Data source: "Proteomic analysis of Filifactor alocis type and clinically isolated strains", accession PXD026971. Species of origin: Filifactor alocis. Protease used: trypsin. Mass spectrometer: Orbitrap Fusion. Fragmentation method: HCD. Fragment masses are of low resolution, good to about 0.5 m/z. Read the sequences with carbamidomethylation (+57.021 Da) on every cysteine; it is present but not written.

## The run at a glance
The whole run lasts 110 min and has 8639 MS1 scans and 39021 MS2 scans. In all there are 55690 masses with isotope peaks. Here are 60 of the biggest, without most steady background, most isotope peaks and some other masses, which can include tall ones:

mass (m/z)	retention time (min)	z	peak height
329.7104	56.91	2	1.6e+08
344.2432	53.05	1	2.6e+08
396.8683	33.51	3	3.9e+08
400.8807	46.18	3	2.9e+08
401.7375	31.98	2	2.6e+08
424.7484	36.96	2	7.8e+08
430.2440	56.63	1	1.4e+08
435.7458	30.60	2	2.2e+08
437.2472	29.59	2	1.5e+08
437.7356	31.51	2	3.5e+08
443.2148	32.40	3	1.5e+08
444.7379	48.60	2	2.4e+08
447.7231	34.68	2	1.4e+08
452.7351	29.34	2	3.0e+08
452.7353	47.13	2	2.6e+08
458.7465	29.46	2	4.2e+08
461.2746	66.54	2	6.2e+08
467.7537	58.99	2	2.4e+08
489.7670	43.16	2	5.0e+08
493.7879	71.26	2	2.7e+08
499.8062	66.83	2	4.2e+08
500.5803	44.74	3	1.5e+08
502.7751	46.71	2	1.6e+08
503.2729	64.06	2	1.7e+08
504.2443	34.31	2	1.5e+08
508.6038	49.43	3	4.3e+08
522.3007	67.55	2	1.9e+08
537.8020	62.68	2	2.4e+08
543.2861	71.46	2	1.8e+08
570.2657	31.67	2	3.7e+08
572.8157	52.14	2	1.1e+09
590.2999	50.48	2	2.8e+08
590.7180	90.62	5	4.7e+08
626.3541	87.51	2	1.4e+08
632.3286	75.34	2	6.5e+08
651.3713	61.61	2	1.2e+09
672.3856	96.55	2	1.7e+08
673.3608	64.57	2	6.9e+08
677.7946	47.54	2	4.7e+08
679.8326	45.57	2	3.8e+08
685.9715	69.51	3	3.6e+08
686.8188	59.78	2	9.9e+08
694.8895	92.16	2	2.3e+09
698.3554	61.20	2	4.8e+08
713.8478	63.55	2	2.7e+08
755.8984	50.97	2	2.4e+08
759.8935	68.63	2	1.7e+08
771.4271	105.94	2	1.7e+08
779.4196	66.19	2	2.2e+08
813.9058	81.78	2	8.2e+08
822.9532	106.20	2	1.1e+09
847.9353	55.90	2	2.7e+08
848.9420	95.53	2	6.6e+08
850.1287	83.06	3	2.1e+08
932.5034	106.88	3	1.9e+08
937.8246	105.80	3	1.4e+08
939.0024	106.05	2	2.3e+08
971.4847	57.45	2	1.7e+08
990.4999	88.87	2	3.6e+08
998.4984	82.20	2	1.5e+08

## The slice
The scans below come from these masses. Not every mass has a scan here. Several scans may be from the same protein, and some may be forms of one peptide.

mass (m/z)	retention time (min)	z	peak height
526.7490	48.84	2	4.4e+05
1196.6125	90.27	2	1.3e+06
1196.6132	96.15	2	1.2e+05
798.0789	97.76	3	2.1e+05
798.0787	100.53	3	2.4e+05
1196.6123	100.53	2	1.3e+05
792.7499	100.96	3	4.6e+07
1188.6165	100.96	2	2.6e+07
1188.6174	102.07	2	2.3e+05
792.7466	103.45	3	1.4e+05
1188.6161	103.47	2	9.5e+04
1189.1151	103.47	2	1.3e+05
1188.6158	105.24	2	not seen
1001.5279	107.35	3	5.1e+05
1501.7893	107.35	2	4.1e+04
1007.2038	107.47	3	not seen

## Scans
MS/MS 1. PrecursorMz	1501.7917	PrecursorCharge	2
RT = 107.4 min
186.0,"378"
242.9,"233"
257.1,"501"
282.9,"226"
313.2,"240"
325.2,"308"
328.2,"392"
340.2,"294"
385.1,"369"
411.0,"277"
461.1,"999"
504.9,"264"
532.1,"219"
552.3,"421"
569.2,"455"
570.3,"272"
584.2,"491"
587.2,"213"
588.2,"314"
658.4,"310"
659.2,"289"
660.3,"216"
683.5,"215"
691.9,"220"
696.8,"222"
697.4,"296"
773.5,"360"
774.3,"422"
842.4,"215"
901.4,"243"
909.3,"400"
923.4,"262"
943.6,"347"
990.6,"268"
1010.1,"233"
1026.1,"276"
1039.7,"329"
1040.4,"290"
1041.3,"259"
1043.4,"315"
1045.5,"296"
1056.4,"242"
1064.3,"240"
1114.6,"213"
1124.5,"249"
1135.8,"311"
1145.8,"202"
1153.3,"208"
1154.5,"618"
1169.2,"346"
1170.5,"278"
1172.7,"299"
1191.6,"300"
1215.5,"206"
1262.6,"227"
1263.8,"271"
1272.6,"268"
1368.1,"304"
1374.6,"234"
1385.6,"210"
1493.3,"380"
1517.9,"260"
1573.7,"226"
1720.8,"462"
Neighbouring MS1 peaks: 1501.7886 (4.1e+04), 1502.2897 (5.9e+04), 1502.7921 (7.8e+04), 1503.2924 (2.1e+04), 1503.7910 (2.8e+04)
Best candidate: GAAGQAIQNMNIIFGLEETTGLKLAPTFP - very likely, 90%
Source protein: N-acetyl-gamma-glutamyl-phosphate reductase (argC, D6GTX7)
Ion assignments:
m/z 461.1: y4
m/z 257.1: b4
m/z 1720.8: y16
m/z 569.2: b7
m/z 552.3: b7-NH3
m/z 385.1: b5
m/z 773.5: y7
m/z 943.6: y9
m/z 1169.2: b12
m/z 697.4: b8
m/z 1056.4: b11
m/z 1573.7: y15
m/z 532.1: y5
m/z 1385.6: y13-H2O
m/z 1145.8: y11

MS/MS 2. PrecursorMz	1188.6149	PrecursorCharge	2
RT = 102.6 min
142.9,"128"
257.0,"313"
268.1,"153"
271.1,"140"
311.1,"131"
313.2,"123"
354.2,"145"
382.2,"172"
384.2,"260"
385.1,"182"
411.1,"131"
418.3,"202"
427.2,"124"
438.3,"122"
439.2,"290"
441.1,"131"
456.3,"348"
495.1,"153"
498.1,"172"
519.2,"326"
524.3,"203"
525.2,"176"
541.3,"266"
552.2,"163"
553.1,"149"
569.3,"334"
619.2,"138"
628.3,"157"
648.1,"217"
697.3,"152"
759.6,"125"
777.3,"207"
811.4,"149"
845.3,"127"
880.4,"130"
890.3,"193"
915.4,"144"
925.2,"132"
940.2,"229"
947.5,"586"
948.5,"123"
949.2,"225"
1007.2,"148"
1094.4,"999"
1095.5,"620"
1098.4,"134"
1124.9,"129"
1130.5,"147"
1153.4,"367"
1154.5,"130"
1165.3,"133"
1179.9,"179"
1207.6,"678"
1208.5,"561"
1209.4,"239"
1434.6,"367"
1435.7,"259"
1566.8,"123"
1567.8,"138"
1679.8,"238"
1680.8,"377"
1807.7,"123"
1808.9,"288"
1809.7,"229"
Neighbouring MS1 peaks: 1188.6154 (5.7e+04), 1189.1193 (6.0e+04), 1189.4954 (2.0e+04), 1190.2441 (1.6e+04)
Against scan 1, this peptide measures about 626.35 Da lighter. The peaks in common include scan 1's b4, b7 and b8. Shifted by that mass: that scan's y11 to 519.2 (y5 here), y15 to 947.5 (y9 here), y16 to 1094.4 (y10 here).
Best candidate: GAAGQAIQNMNIIFGLEETTGLK - near certain, 99%
Source protein: N-acetyl-gamma-glutamyl-phosphate reductase (argC, D6GTX7)
Ion assignments:
m/z 1094.4: y10
m/z 1207.6: y11
m/z 1095.5: y10 M+1
m/z 947.5: y9
m/z 1208.5: y11 M+1
m/z 1434.6: y13
m/z 456.3: b6
m/z 569.3: b7
m/z 519.2: y5
m/z 257.0: b4
m/z 439.2: b6-NH3
m/z 541.3: a7
m/z 1435.7: y13 M+1
m/z 1679.8: y15
m/z 648.1: y6
m/z 777.3: y7
m/z 418.3: y4
m/z 890.3: y8
m/z 552.2: b7-NH3
m/z 697.3: b8
m/z 811.4: b9
m/z 925.2: b10-NH3
m/z 1124.9: y21++
m/z 948.5: y9 M+1
m/z 1807.7: y16
m/z 438.3: b6-H2O

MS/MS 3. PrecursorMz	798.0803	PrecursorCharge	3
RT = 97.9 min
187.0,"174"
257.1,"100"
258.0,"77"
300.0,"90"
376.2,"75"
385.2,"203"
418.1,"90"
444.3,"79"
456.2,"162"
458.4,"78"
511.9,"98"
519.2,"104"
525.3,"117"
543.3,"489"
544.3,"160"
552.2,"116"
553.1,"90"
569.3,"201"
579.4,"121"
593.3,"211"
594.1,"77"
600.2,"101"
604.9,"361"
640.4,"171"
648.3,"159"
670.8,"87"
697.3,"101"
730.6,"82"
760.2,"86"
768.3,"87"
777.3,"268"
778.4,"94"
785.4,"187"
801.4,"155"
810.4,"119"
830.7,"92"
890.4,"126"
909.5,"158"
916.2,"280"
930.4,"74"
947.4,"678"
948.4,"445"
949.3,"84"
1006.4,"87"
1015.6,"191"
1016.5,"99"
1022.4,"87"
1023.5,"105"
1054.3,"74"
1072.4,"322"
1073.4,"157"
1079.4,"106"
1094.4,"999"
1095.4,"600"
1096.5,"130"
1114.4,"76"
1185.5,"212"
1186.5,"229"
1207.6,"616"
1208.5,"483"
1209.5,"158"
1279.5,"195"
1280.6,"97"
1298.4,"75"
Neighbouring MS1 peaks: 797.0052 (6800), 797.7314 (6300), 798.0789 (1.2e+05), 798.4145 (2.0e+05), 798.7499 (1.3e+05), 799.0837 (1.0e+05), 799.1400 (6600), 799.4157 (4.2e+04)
Compared with scan 2, this peptide measures about 16.00 Da heavier. The peaks in common include that scan's y4, y5, y6, y7, y8, y9, y10 and y11.
Best candidate: GAAGQAIQNM[+15.9949]NIIFGLEETTGLK - near certain, 99%
Source protein: N-acetyl-gamma-glutamyl-phosphate reductase (argC, D6GTX7)
Ion assignments:
m/z 1094.4: y10
m/z 947.4: y9
m/z 1207.6: y11
m/z 1095.4: y10 M+1
m/z 1208.5: y11 M+1
m/z 948.4: y9 M+1
m/z 1072.4: b11
m/z 777.3: y7
m/z 1185.5: b12
m/z 593.3: b12++
m/z 385.2: b5
m/z 569.3: b7
m/z 456.2: b6
m/z 648.3: y6
m/z 1073.4: b11 M+1
m/z 890.4: y8
m/z 552.2: b7-NH3
m/z 519.2: y5
m/z 697.3: b8
m/z 257.1: b4
m/z 778.4: y7 M+1
m/z 418.1: y4
m/z 1114.4: b22-H2O++
m/z 1298.4: b13
m/z 1054.3: b11-H2O

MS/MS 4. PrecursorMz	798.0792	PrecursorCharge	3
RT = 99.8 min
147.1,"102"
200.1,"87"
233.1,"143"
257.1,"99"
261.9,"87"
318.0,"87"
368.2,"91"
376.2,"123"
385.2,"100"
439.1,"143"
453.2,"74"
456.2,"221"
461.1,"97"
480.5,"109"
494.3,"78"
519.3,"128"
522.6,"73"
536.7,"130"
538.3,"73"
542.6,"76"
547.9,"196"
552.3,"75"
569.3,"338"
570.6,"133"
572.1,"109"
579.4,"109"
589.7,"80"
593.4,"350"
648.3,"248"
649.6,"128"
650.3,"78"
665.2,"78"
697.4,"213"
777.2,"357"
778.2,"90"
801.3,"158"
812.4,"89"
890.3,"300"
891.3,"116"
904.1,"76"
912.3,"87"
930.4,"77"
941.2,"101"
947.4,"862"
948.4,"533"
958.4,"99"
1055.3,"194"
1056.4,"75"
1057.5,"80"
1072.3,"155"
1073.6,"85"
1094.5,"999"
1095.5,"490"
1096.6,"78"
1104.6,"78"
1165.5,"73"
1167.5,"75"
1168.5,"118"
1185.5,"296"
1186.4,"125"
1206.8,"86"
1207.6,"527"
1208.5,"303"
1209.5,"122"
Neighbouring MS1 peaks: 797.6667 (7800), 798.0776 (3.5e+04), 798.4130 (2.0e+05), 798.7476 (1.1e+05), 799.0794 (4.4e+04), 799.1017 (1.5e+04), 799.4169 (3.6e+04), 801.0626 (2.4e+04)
Same precursor as scan 3, but 2 min later. Shared peaks include that scan's b12++, y5, y6, y7, y8, y9, y10 and y11.
Best candidate: GAAGQAIQNM[+15.9949]NIIFGLEETTGLK - near certain, 99%
Source protein: N-acetyl-gamma-glutamyl-phosphate reductase (argC, D6GTX7)
Ion assignments:
m/z 1094.5: y10
m/z 947.4: y9
m/z 948.4: y9 M+1
m/z 1207.6: y11
m/z 1095.5: y10 M+1
m/z 777.2: y7
m/z 593.4: b12++
m/z 569.3: b7
m/z 1208.5: y11 M+1
m/z 890.3: y8
m/z 1185.5: b12
m/z 648.3: y6
m/z 456.2: b6
m/z 697.4: b8
m/z 547.9: y10++
m/z 1072.3: b11
m/z 439.1: b6-NH3
m/z 536.7: b11++
m/z 519.3: y5
m/z 1186.4: b12 M+1
m/z 1168.5: y22++ or b12-NH3
m/z 891.3: y8 M+1
m/z 147.1: y1
m/z 385.2: b5
m/z 958.4: b10
m/z 257.1: b4
m/z 368.2: b5-NH3
m/z 778.2: y7 M+1
m/z 200.1: b3
m/z 912.3: y16++
m/z 650.3: b13++
m/z 552.3: b7-NH3
m/z 1167.5: b12-H2O

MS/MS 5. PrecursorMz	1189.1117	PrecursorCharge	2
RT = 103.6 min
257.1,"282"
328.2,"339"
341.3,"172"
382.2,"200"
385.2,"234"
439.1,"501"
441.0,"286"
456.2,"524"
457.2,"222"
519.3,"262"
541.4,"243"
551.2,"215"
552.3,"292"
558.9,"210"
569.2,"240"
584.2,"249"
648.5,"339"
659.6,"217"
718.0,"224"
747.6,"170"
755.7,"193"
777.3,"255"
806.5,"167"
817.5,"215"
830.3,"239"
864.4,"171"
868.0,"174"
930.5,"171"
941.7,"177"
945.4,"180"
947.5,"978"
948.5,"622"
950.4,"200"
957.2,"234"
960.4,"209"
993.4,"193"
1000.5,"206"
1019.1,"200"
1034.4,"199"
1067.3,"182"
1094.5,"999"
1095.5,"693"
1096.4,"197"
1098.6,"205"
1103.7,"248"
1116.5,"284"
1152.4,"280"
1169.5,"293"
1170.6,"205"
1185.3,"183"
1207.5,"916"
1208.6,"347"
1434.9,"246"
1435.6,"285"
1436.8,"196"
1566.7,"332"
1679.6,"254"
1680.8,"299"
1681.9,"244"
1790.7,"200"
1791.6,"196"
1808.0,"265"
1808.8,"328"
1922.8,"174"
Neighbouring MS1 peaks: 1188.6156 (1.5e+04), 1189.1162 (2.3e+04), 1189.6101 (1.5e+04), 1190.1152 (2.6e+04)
Compared with scan 2, the neutral mass is about 0.99 Da heavier. Shared peaks include scan 2's b6, b7, y5, y6, y7, y9, y10 and y11.
Best candidate: GAAGQAIQNMN[+0.9840]IIFGLEETTGLK - likely, 70% / GAAGQAIQN[+0.9840]MNIIFGLEETTGLK - long shot, 15%
The site of the modification is ambiguous.
Source protein: N-acetyl-gamma-glutamyl-phosphate reductase (argC, D6GTX7)
Ion assignments (top candidate):
m/z 1094.5: y10
m/z 947.5: y9
m/z 1207.5: y11
m/z 1095.5: y10 M+1
m/z 948.5: y9 M+1
m/z 456.2: b6
m/z 439.1: b6-NH3
m/z 1208.6: y11 M+1
m/z 648.5: y6
m/z 1566.7: y14
m/z 1808.8: y16
m/z 1680.8: y15
m/z 552.3: b7-NH3
m/z 1435.6: y13
m/z 257.1: b4
m/z 1152.4: b12-H2O
m/z 519.3: y5
m/z 777.3: y7
m/z 1681.9: y15 M+1
m/z 569.2: b7
m/z 385.2: b5
m/z 457.2: b6 M+1
m/z 551.2: b7-H2O
m/z 1436.8: y13 M+1

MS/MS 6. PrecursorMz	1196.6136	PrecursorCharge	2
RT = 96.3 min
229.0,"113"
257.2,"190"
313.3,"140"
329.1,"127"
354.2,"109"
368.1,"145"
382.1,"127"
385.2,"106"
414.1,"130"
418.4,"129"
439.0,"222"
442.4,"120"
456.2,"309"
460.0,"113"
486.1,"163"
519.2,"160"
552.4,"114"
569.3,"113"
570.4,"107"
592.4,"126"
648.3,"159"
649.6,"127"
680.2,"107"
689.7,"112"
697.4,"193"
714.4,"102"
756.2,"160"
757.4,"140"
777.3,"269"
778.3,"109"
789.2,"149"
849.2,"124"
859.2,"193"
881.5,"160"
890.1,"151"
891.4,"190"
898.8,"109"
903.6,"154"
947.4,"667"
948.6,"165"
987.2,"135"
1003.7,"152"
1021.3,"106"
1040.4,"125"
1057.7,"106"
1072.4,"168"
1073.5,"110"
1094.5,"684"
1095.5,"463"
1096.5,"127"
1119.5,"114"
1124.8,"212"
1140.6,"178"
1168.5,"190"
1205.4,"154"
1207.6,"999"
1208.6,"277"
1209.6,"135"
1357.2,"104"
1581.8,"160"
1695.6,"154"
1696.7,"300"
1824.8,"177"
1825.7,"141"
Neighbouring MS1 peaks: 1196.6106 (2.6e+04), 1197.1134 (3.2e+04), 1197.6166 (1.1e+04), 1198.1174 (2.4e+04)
The same neutral mass as scan 4, at another charge, but 3 min earlier. Shared peaks include that scan's b7, b11, y5, y6, y7, y9, y10 and y11.
Best candidate: GAAGQAIQNM[+15.9949]NIIFGLEETTGLK - near certain, 99%
Source protein: N-acetyl-gamma-glutamyl-phosphate reductase (argC, D6GTX7)
Ion assignments:
m/z 1207.6: y11
m/z 1094.5: y10
m/z 947.4: y9
m/z 1095.5: y10 M+1
m/z 456.2: b6
m/z 1208.6: y11 M+1
m/z 777.3: y7
m/z 439.0: b6-NH3
m/z 257.2: b4
m/z 1168.5: b12-NH3
m/z 1072.4: b11
m/z 948.6: y9 M+1
m/z 1581.8: y14
m/z 519.2: y5
m/z 648.3: y6
m/z 368.1: b5-NH3
m/z 229.0: a4
m/z 569.3: b7
m/z 1073.5: b11 M+1
m/z 778.3: y7 M+1
m/z 680.2: b8-NH3
m/z 385.2: b5

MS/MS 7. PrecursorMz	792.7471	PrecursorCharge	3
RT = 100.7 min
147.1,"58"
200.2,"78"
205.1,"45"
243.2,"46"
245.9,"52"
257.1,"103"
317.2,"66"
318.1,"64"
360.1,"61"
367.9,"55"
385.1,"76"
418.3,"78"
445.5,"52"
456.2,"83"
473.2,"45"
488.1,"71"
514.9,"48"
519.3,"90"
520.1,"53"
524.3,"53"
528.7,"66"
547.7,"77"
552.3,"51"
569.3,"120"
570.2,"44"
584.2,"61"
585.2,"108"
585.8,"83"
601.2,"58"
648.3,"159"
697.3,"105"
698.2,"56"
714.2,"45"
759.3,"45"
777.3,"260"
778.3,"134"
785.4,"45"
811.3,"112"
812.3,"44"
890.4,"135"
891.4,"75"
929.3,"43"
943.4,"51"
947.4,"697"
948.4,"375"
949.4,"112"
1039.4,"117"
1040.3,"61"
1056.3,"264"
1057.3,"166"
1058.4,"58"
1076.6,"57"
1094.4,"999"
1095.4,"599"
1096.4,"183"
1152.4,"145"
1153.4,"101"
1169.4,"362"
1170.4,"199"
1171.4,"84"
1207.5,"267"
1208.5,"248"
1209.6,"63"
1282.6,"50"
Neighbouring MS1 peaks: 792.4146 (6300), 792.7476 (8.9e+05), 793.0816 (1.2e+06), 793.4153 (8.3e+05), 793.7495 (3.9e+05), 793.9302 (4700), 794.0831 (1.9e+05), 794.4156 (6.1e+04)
The same neutral mass as scan 2, in a different charge state, but 2 min earlier. Recurring here: scan 2's y4, y5, y6, y7, y8, y9, y10 and y11.
Best candidate: GAAGQAIQNMNIIFGLEETTGLK - near certain, 99%
Source protein: N-acetyl-gamma-glutamyl-phosphate reductase (argC, D6GTX7)
Ion assignments:
m/z 1094.4: y10
m/z 947.4: y9
m/z 1095.4: y10 M+1
m/z 948.4: y9 M+1
m/z 1169.4: b12
m/z 1207.5: y11
m/z 1056.3: b11
m/z 777.3: y7
m/z 1208.5: y11 M+1
m/z 1170.4: b12 M+1
m/z 1057.3: b11 M+1
m/z 648.3: y6
m/z 890.4: y8
m/z 778.3: y7 M+1
m/z 569.3: b7
m/z 1039.4: b11-NH3
m/z 811.3: b9
m/z 585.2: b12++
m/z 697.3: b8
m/z 257.1: b4
m/z 519.3: y5
m/z 456.2: b6
m/z 418.3: y4
m/z 200.2: b3
m/z 547.7: y10++
m/z 385.1: b5
m/z 891.4: y8 M+1
m/z 528.7: b11++
m/z 317.2: y3
m/z 1040.3: b11-NH3 M+1
m/z 147.1: y1
m/z 698.2: b8 M+1
m/z 552.3: b7-NH3
m/z 1282.6: b13
m/z 243.2: y2-NH3
m/z 759.3: y7-H2O
m/z 812.3: b9 M+1
m/z 570.2: b7 M+1

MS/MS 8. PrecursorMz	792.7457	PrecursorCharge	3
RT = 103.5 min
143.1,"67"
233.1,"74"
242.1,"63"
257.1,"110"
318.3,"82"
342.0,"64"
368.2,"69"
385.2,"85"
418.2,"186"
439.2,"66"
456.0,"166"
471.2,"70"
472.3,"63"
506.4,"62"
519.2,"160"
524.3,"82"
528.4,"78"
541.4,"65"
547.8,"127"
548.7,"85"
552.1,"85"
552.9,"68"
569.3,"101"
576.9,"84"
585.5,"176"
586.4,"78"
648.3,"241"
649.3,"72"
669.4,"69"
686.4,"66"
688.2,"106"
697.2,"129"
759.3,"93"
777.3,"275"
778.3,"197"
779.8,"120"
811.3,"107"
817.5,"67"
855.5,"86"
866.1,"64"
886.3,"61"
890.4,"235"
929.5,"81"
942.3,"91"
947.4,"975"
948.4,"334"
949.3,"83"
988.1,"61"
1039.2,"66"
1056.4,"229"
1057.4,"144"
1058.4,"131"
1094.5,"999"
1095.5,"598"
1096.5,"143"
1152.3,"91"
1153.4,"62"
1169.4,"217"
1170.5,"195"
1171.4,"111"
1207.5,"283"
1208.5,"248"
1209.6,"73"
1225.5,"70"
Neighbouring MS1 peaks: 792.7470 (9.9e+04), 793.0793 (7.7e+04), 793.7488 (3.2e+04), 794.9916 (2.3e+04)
Same neutral mass as scan 2, in a different charge state. Shared peaks include that scan's y4, y5, y6, y7, y8, y9, y10 and y11.
Best candidate: GAAGQAIQNMNIIFGLEETTGLK - near certain, 99%
Source protein: N-acetyl-gamma-glutamyl-phosphate reductase (argC, D6GTX7)
Ion assignments:
m/z 1094.5: y10
m/z 947.4: y9
m/z 1095.5: y10 M+1
m/z 948.4: y9 M+1
m/z 1207.5: y11
m/z 777.3: y7
m/z 1208.5: y11 M+1
m/z 648.3: y6
m/z 890.4: y8
m/z 1056.4: b11
m/z 1169.4: b12
m/z 1170.5: b12 M+1
m/z 418.2: y4
m/z 585.5: b12++
m/z 456.0: b6
m/z 519.2: y5
m/z 1057.4: b11 M+1
m/z 697.2: b8
m/z 547.8: y10++
m/z 257.1: b4
m/z 811.3: b9
m/z 569.3: b7
m/z 759.3: y7-H2O
m/z 942.3: b10
m/z 385.2: b5
m/z 552.1: b7-NH3
m/z 929.5: b18++
m/z 649.3: y6 M+1
m/z 669.4: a8
m/z 439.2: b6-NH3
m/z 242.1: y2-H2O

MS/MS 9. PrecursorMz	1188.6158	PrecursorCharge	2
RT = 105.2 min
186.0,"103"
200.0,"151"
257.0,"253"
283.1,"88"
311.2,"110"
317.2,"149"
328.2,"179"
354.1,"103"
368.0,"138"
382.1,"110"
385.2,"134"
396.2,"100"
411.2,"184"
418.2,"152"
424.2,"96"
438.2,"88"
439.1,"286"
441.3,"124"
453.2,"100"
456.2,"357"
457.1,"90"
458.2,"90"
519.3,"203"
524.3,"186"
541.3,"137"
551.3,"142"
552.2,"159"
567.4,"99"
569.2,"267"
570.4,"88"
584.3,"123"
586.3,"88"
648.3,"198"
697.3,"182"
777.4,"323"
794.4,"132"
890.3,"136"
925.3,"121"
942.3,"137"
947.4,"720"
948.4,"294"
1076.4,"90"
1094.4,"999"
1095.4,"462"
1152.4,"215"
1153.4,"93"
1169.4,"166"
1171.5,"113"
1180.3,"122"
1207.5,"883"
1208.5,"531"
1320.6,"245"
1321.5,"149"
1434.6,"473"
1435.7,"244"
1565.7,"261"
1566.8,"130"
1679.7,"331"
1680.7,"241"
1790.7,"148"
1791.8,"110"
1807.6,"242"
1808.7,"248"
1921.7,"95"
Same neutral mass as scan 8, at another charge, but 2 min later. Recurring here: scan 8's y4, y5, y6, y7, y8, y9, y10 and y11.
Best candidate: GAAGQAIQNMNIIFGLEETTGLK - near certain, 99%
Source protein: N-acetyl-gamma-glutamyl-phosphate reductase (argC, D6GTX7)
Ion assignments:
m/z 1094.4: y10
m/z 1207.5: y11
m/z 947.4: y9
m/z 1208.5: y11 M+1
m/z 1434.6: y13
m/z 1095.4: y10 M+1
m/z 456.2: b6
m/z 1679.7: y15
m/z 777.4: y7
m/z 948.4: y9 M+1
m/z 439.1: b6-NH3
m/z 569.2: b7
m/z 1565.7: y14
m/z 257.0: b4
m/z 1808.7: y16 M+1
m/z 1320.6: y12
m/z 1435.7: y13 M+1
m/z 1807.6: y16
m/z 1680.7: y15 M+1
m/z 1152.4: b12-NH3
m/z 519.3: y5
m/z 648.3: y6
m/z 697.3: b8
m/z 1169.4: b12
m/z 552.2: b7-NH3
m/z 418.2: y4
m/z 200.0: b3
m/z 317.2: y3
m/z 1321.5: y12 M+1
m/z 1790.7: y16-NH3
m/z 551.3: b7-H2O
m/z 368.0: b5-NH3
m/z 942.3: b10
m/z 541.3: a7
m/z 890.3: y8
m/z 385.2: b5
m/z 794.4: b9-NH3
m/z 1566.8: y14 M+1
m/z 925.3: b10-NH3
m/z 1791.8: y16-NH3 M+1
m/z 1153.4: b12-NH3 M+1
m/z 457.1: b6 M+1
m/z 1076.4: y10-H2O
m/z 570.4: b7 M+1
m/z 438.2: b6-H2O

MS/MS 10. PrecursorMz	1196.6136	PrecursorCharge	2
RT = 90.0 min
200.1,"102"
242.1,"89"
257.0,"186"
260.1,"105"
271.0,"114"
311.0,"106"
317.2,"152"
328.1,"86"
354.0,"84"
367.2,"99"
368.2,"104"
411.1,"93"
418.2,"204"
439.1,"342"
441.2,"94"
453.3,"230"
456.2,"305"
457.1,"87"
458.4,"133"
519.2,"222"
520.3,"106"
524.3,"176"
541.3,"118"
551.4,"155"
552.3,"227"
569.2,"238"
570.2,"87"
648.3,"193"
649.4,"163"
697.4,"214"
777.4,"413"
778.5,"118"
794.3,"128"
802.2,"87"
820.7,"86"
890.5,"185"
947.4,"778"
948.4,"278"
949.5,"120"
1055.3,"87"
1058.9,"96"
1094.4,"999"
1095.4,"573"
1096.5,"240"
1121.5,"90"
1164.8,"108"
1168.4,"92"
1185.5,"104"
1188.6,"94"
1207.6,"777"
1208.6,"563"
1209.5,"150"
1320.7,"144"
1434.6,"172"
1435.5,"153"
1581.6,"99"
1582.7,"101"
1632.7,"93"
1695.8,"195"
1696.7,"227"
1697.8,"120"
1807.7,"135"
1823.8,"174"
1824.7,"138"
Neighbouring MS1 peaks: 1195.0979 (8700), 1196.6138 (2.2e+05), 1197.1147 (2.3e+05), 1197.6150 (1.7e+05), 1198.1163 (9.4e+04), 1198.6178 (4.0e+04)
Same precursor as scan 6, but 6 min earlier. Recurring here: scan 6's b6, b7, y5, y6, y7, y9, y10 and y11.
Best candidate: GAAGQAIQNM[+15.9949]NIIFGLEETTGLK - near certain, 99%
Source protein: N-acetyl-gamma-glutamyl-phosphate reductase (argC, D6GTX7)
Ion assignments:
m/z 1094.4: y10
m/z 947.4: y9
m/z 1207.6: y11
m/z 1095.4: y10 M+1
m/z 1208.6: y11 M+1
m/z 777.4: y7
m/z 439.1: b6-NH3
m/z 456.2: b6
m/z 948.4: y9 M+1
m/z 569.2: b7
m/z 552.3: b7-NH3
m/z 1696.7: y15 M+1
m/z 519.2: y5
m/z 697.4: b8
m/z 418.2: y4
m/z 1695.8: y15
m/z 648.3: y6
m/z 257.0: b4
m/z 890.5: y8
m/z 1823.8: y16
m/z 1434.6: y13
m/z 1435.5: y13 M+1
m/z 317.2: y3
m/z 1320.7: y12
m/z 1824.7: y16 M+1
m/z 794.3: b9-NH3
m/z 778.5: y7 M+1
m/z 541.3: a7
m/z 260.1: y2
m/z 368.2: b5-NH3
m/z 1185.5: b12
m/z 200.1: b3
m/z 367.2: b5-H2O
m/z 1168.4: b12-NH3 or y22++
m/z 242.1: y2-H2O
m/z 457.1: b6 M+1
m/z 570.2: b7 M+1

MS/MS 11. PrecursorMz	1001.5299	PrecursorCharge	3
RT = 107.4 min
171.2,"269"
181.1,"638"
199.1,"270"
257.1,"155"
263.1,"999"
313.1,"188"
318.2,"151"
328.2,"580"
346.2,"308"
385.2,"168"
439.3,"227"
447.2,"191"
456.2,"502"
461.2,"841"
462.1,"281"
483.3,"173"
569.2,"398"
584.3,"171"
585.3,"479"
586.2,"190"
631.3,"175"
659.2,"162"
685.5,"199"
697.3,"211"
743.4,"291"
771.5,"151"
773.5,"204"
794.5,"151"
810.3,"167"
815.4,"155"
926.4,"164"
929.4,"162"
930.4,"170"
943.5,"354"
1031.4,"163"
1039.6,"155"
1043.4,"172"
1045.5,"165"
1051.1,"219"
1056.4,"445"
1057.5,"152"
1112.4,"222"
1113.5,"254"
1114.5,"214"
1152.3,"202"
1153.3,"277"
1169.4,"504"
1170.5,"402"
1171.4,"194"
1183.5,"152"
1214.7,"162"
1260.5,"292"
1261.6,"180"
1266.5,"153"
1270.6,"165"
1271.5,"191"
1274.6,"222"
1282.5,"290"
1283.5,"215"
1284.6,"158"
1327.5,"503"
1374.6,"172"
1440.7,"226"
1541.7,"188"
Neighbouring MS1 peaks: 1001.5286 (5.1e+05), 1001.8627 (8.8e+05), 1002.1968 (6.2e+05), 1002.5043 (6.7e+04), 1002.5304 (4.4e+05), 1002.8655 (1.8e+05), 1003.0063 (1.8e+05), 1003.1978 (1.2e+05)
Same neutral mass as scan 1, in a different charge state and at about the same time. Recurring here: that scan's b5, b7, b8, b11, b12, y4, y7 and y9.
Best candidate: GAAGQAIQNMNIIFGLEETTGLKLAPTFP - near certain, 99%
Source protein: N-acetyl-gamma-glutamyl-phosphate reductase (argC, D6GTX7)
Ion assignments:
m/z 263.1: y2
m/z 461.2: y4
m/z 1169.4: b12
m/z 456.2: b6
m/z 585.3: b12++
m/z 1056.4: b11
m/z 1170.5: b12 M+1
m/z 569.2: b7
m/z 943.5: y9
m/z 1282.5: b13
m/z 462.1: y4 M+1
m/z 1274.6: y12
m/z 1283.5: b13 M+1
m/z 697.3: b8
m/z 773.5: y7
m/z 1271.5: b25++
m/z 385.2: b5
m/z 1031.4: y19++
m/z 929.4: b18++
m/z 257.1: b4
m/z 1057.5: b11 M+1

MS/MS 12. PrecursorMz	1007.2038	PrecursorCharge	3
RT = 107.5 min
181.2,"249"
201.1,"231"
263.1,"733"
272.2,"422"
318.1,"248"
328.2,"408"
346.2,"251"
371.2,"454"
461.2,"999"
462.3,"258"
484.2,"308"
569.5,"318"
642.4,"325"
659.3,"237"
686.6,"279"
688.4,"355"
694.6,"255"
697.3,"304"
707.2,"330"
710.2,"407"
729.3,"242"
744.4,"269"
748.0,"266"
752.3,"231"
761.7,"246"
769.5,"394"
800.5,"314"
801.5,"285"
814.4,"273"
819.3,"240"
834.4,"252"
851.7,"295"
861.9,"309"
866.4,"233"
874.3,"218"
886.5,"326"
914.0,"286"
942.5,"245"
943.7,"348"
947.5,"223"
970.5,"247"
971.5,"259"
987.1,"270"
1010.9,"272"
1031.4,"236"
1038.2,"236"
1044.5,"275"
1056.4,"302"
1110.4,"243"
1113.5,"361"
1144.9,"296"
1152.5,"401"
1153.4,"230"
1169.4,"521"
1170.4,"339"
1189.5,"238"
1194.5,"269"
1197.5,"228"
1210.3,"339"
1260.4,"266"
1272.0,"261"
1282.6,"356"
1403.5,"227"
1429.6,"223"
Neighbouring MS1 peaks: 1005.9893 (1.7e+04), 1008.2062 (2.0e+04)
Best candidate: GAAGQAIQN[+0.9840]M[+15.9949]NIIFGLEETTGLKLAPTFP - long shot, 35% / GAAGQAIQNM[+15.9949]NIIFGLEETTGLKLAPTFP with an M+1 precursor - long shot, 30% / GAAGQAIQNM[+15.9949]N[+0.9840]IIFGLEETTGLKLAPTFP - long shot, 10%
A deamidated peptide is hard to tell from a heavier isotope of the unmodified one.
Source protein: N-acetyl-gamma-glutamyl-phosphate reductase (argC, D6GTX7), if the peptide is right
Ion assignments (top candidate):
m/z 461.2: y4
m/z 263.1: y2
m/z 1282.6: y23++ or b13-NH3
m/z 943.7: y9
m/z 886.5: y8
m/z 697.3: b8
m/z 1056.4: b11-NH3
m/z 1044.5: y10
m/z 462.3: y4 M+1
m/z 346.2: y3-H2O
m/z 942.5: b10-NH3
m/z 1031.4: y19++
m/z 752.3: b15++

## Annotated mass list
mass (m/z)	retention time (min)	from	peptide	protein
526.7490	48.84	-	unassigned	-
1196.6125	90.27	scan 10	GAAGQAIQNM[+15.9949]NIIFGLEETTGLK	argC
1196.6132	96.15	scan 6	GAAGQAIQNM[+15.9949]NIIFGLEETTGLK	argC
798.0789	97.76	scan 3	GAAGQAIQNM[+15.9949]NIIFGLEETTGLK	argC
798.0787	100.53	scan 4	GAAGQAIQNM[+15.9949]NIIFGLEETTGLK	argC
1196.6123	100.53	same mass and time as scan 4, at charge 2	GAAGQAIQNM[+15.9949]NIIFGLEETTGLK	argC
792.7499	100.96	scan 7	GAAGQAIQNMNIIFGLEETTGLK	argC
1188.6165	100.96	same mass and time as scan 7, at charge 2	GAAGQAIQNMNIIFGLEETTGLK	argC
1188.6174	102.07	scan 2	GAAGQAIQNMNIIFGLEETTGLK	argC
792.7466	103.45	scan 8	GAAGQAIQNMNIIFGLEETTGLK	argC
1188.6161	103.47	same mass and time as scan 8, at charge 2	GAAGQAIQNMNIIFGLEETTGLK	argC
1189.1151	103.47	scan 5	GAAGQAIQNMN[+0.9840]IIFGLEETTGLK (site uncertain)	argC
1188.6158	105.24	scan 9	GAAGQAIQNMNIIFGLEETTGLK	argC
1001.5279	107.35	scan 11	GAAGQAIQNMNIIFGLEETTGLKLAPTFP	argC
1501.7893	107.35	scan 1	GAAGQAIQNMNIIFGLEETTGLKLAPTFP	argC
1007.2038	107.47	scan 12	GAAGQAIQN[+0.9840]M[+15.9949]NIIFGLEETTGLKLAPTFP (only a guess)	argC, if the peptide is right

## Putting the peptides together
- Scans 1, 2, 3, 4, 5, 6, 7, 8, 9, 10 and 11: 2 peptides of N-acetyl-gamma-glutamyl-phosphate reductase (argC, D6GTX7). These scans cover residues 321-349 of its 349 residues. Scan 12 may belong here too.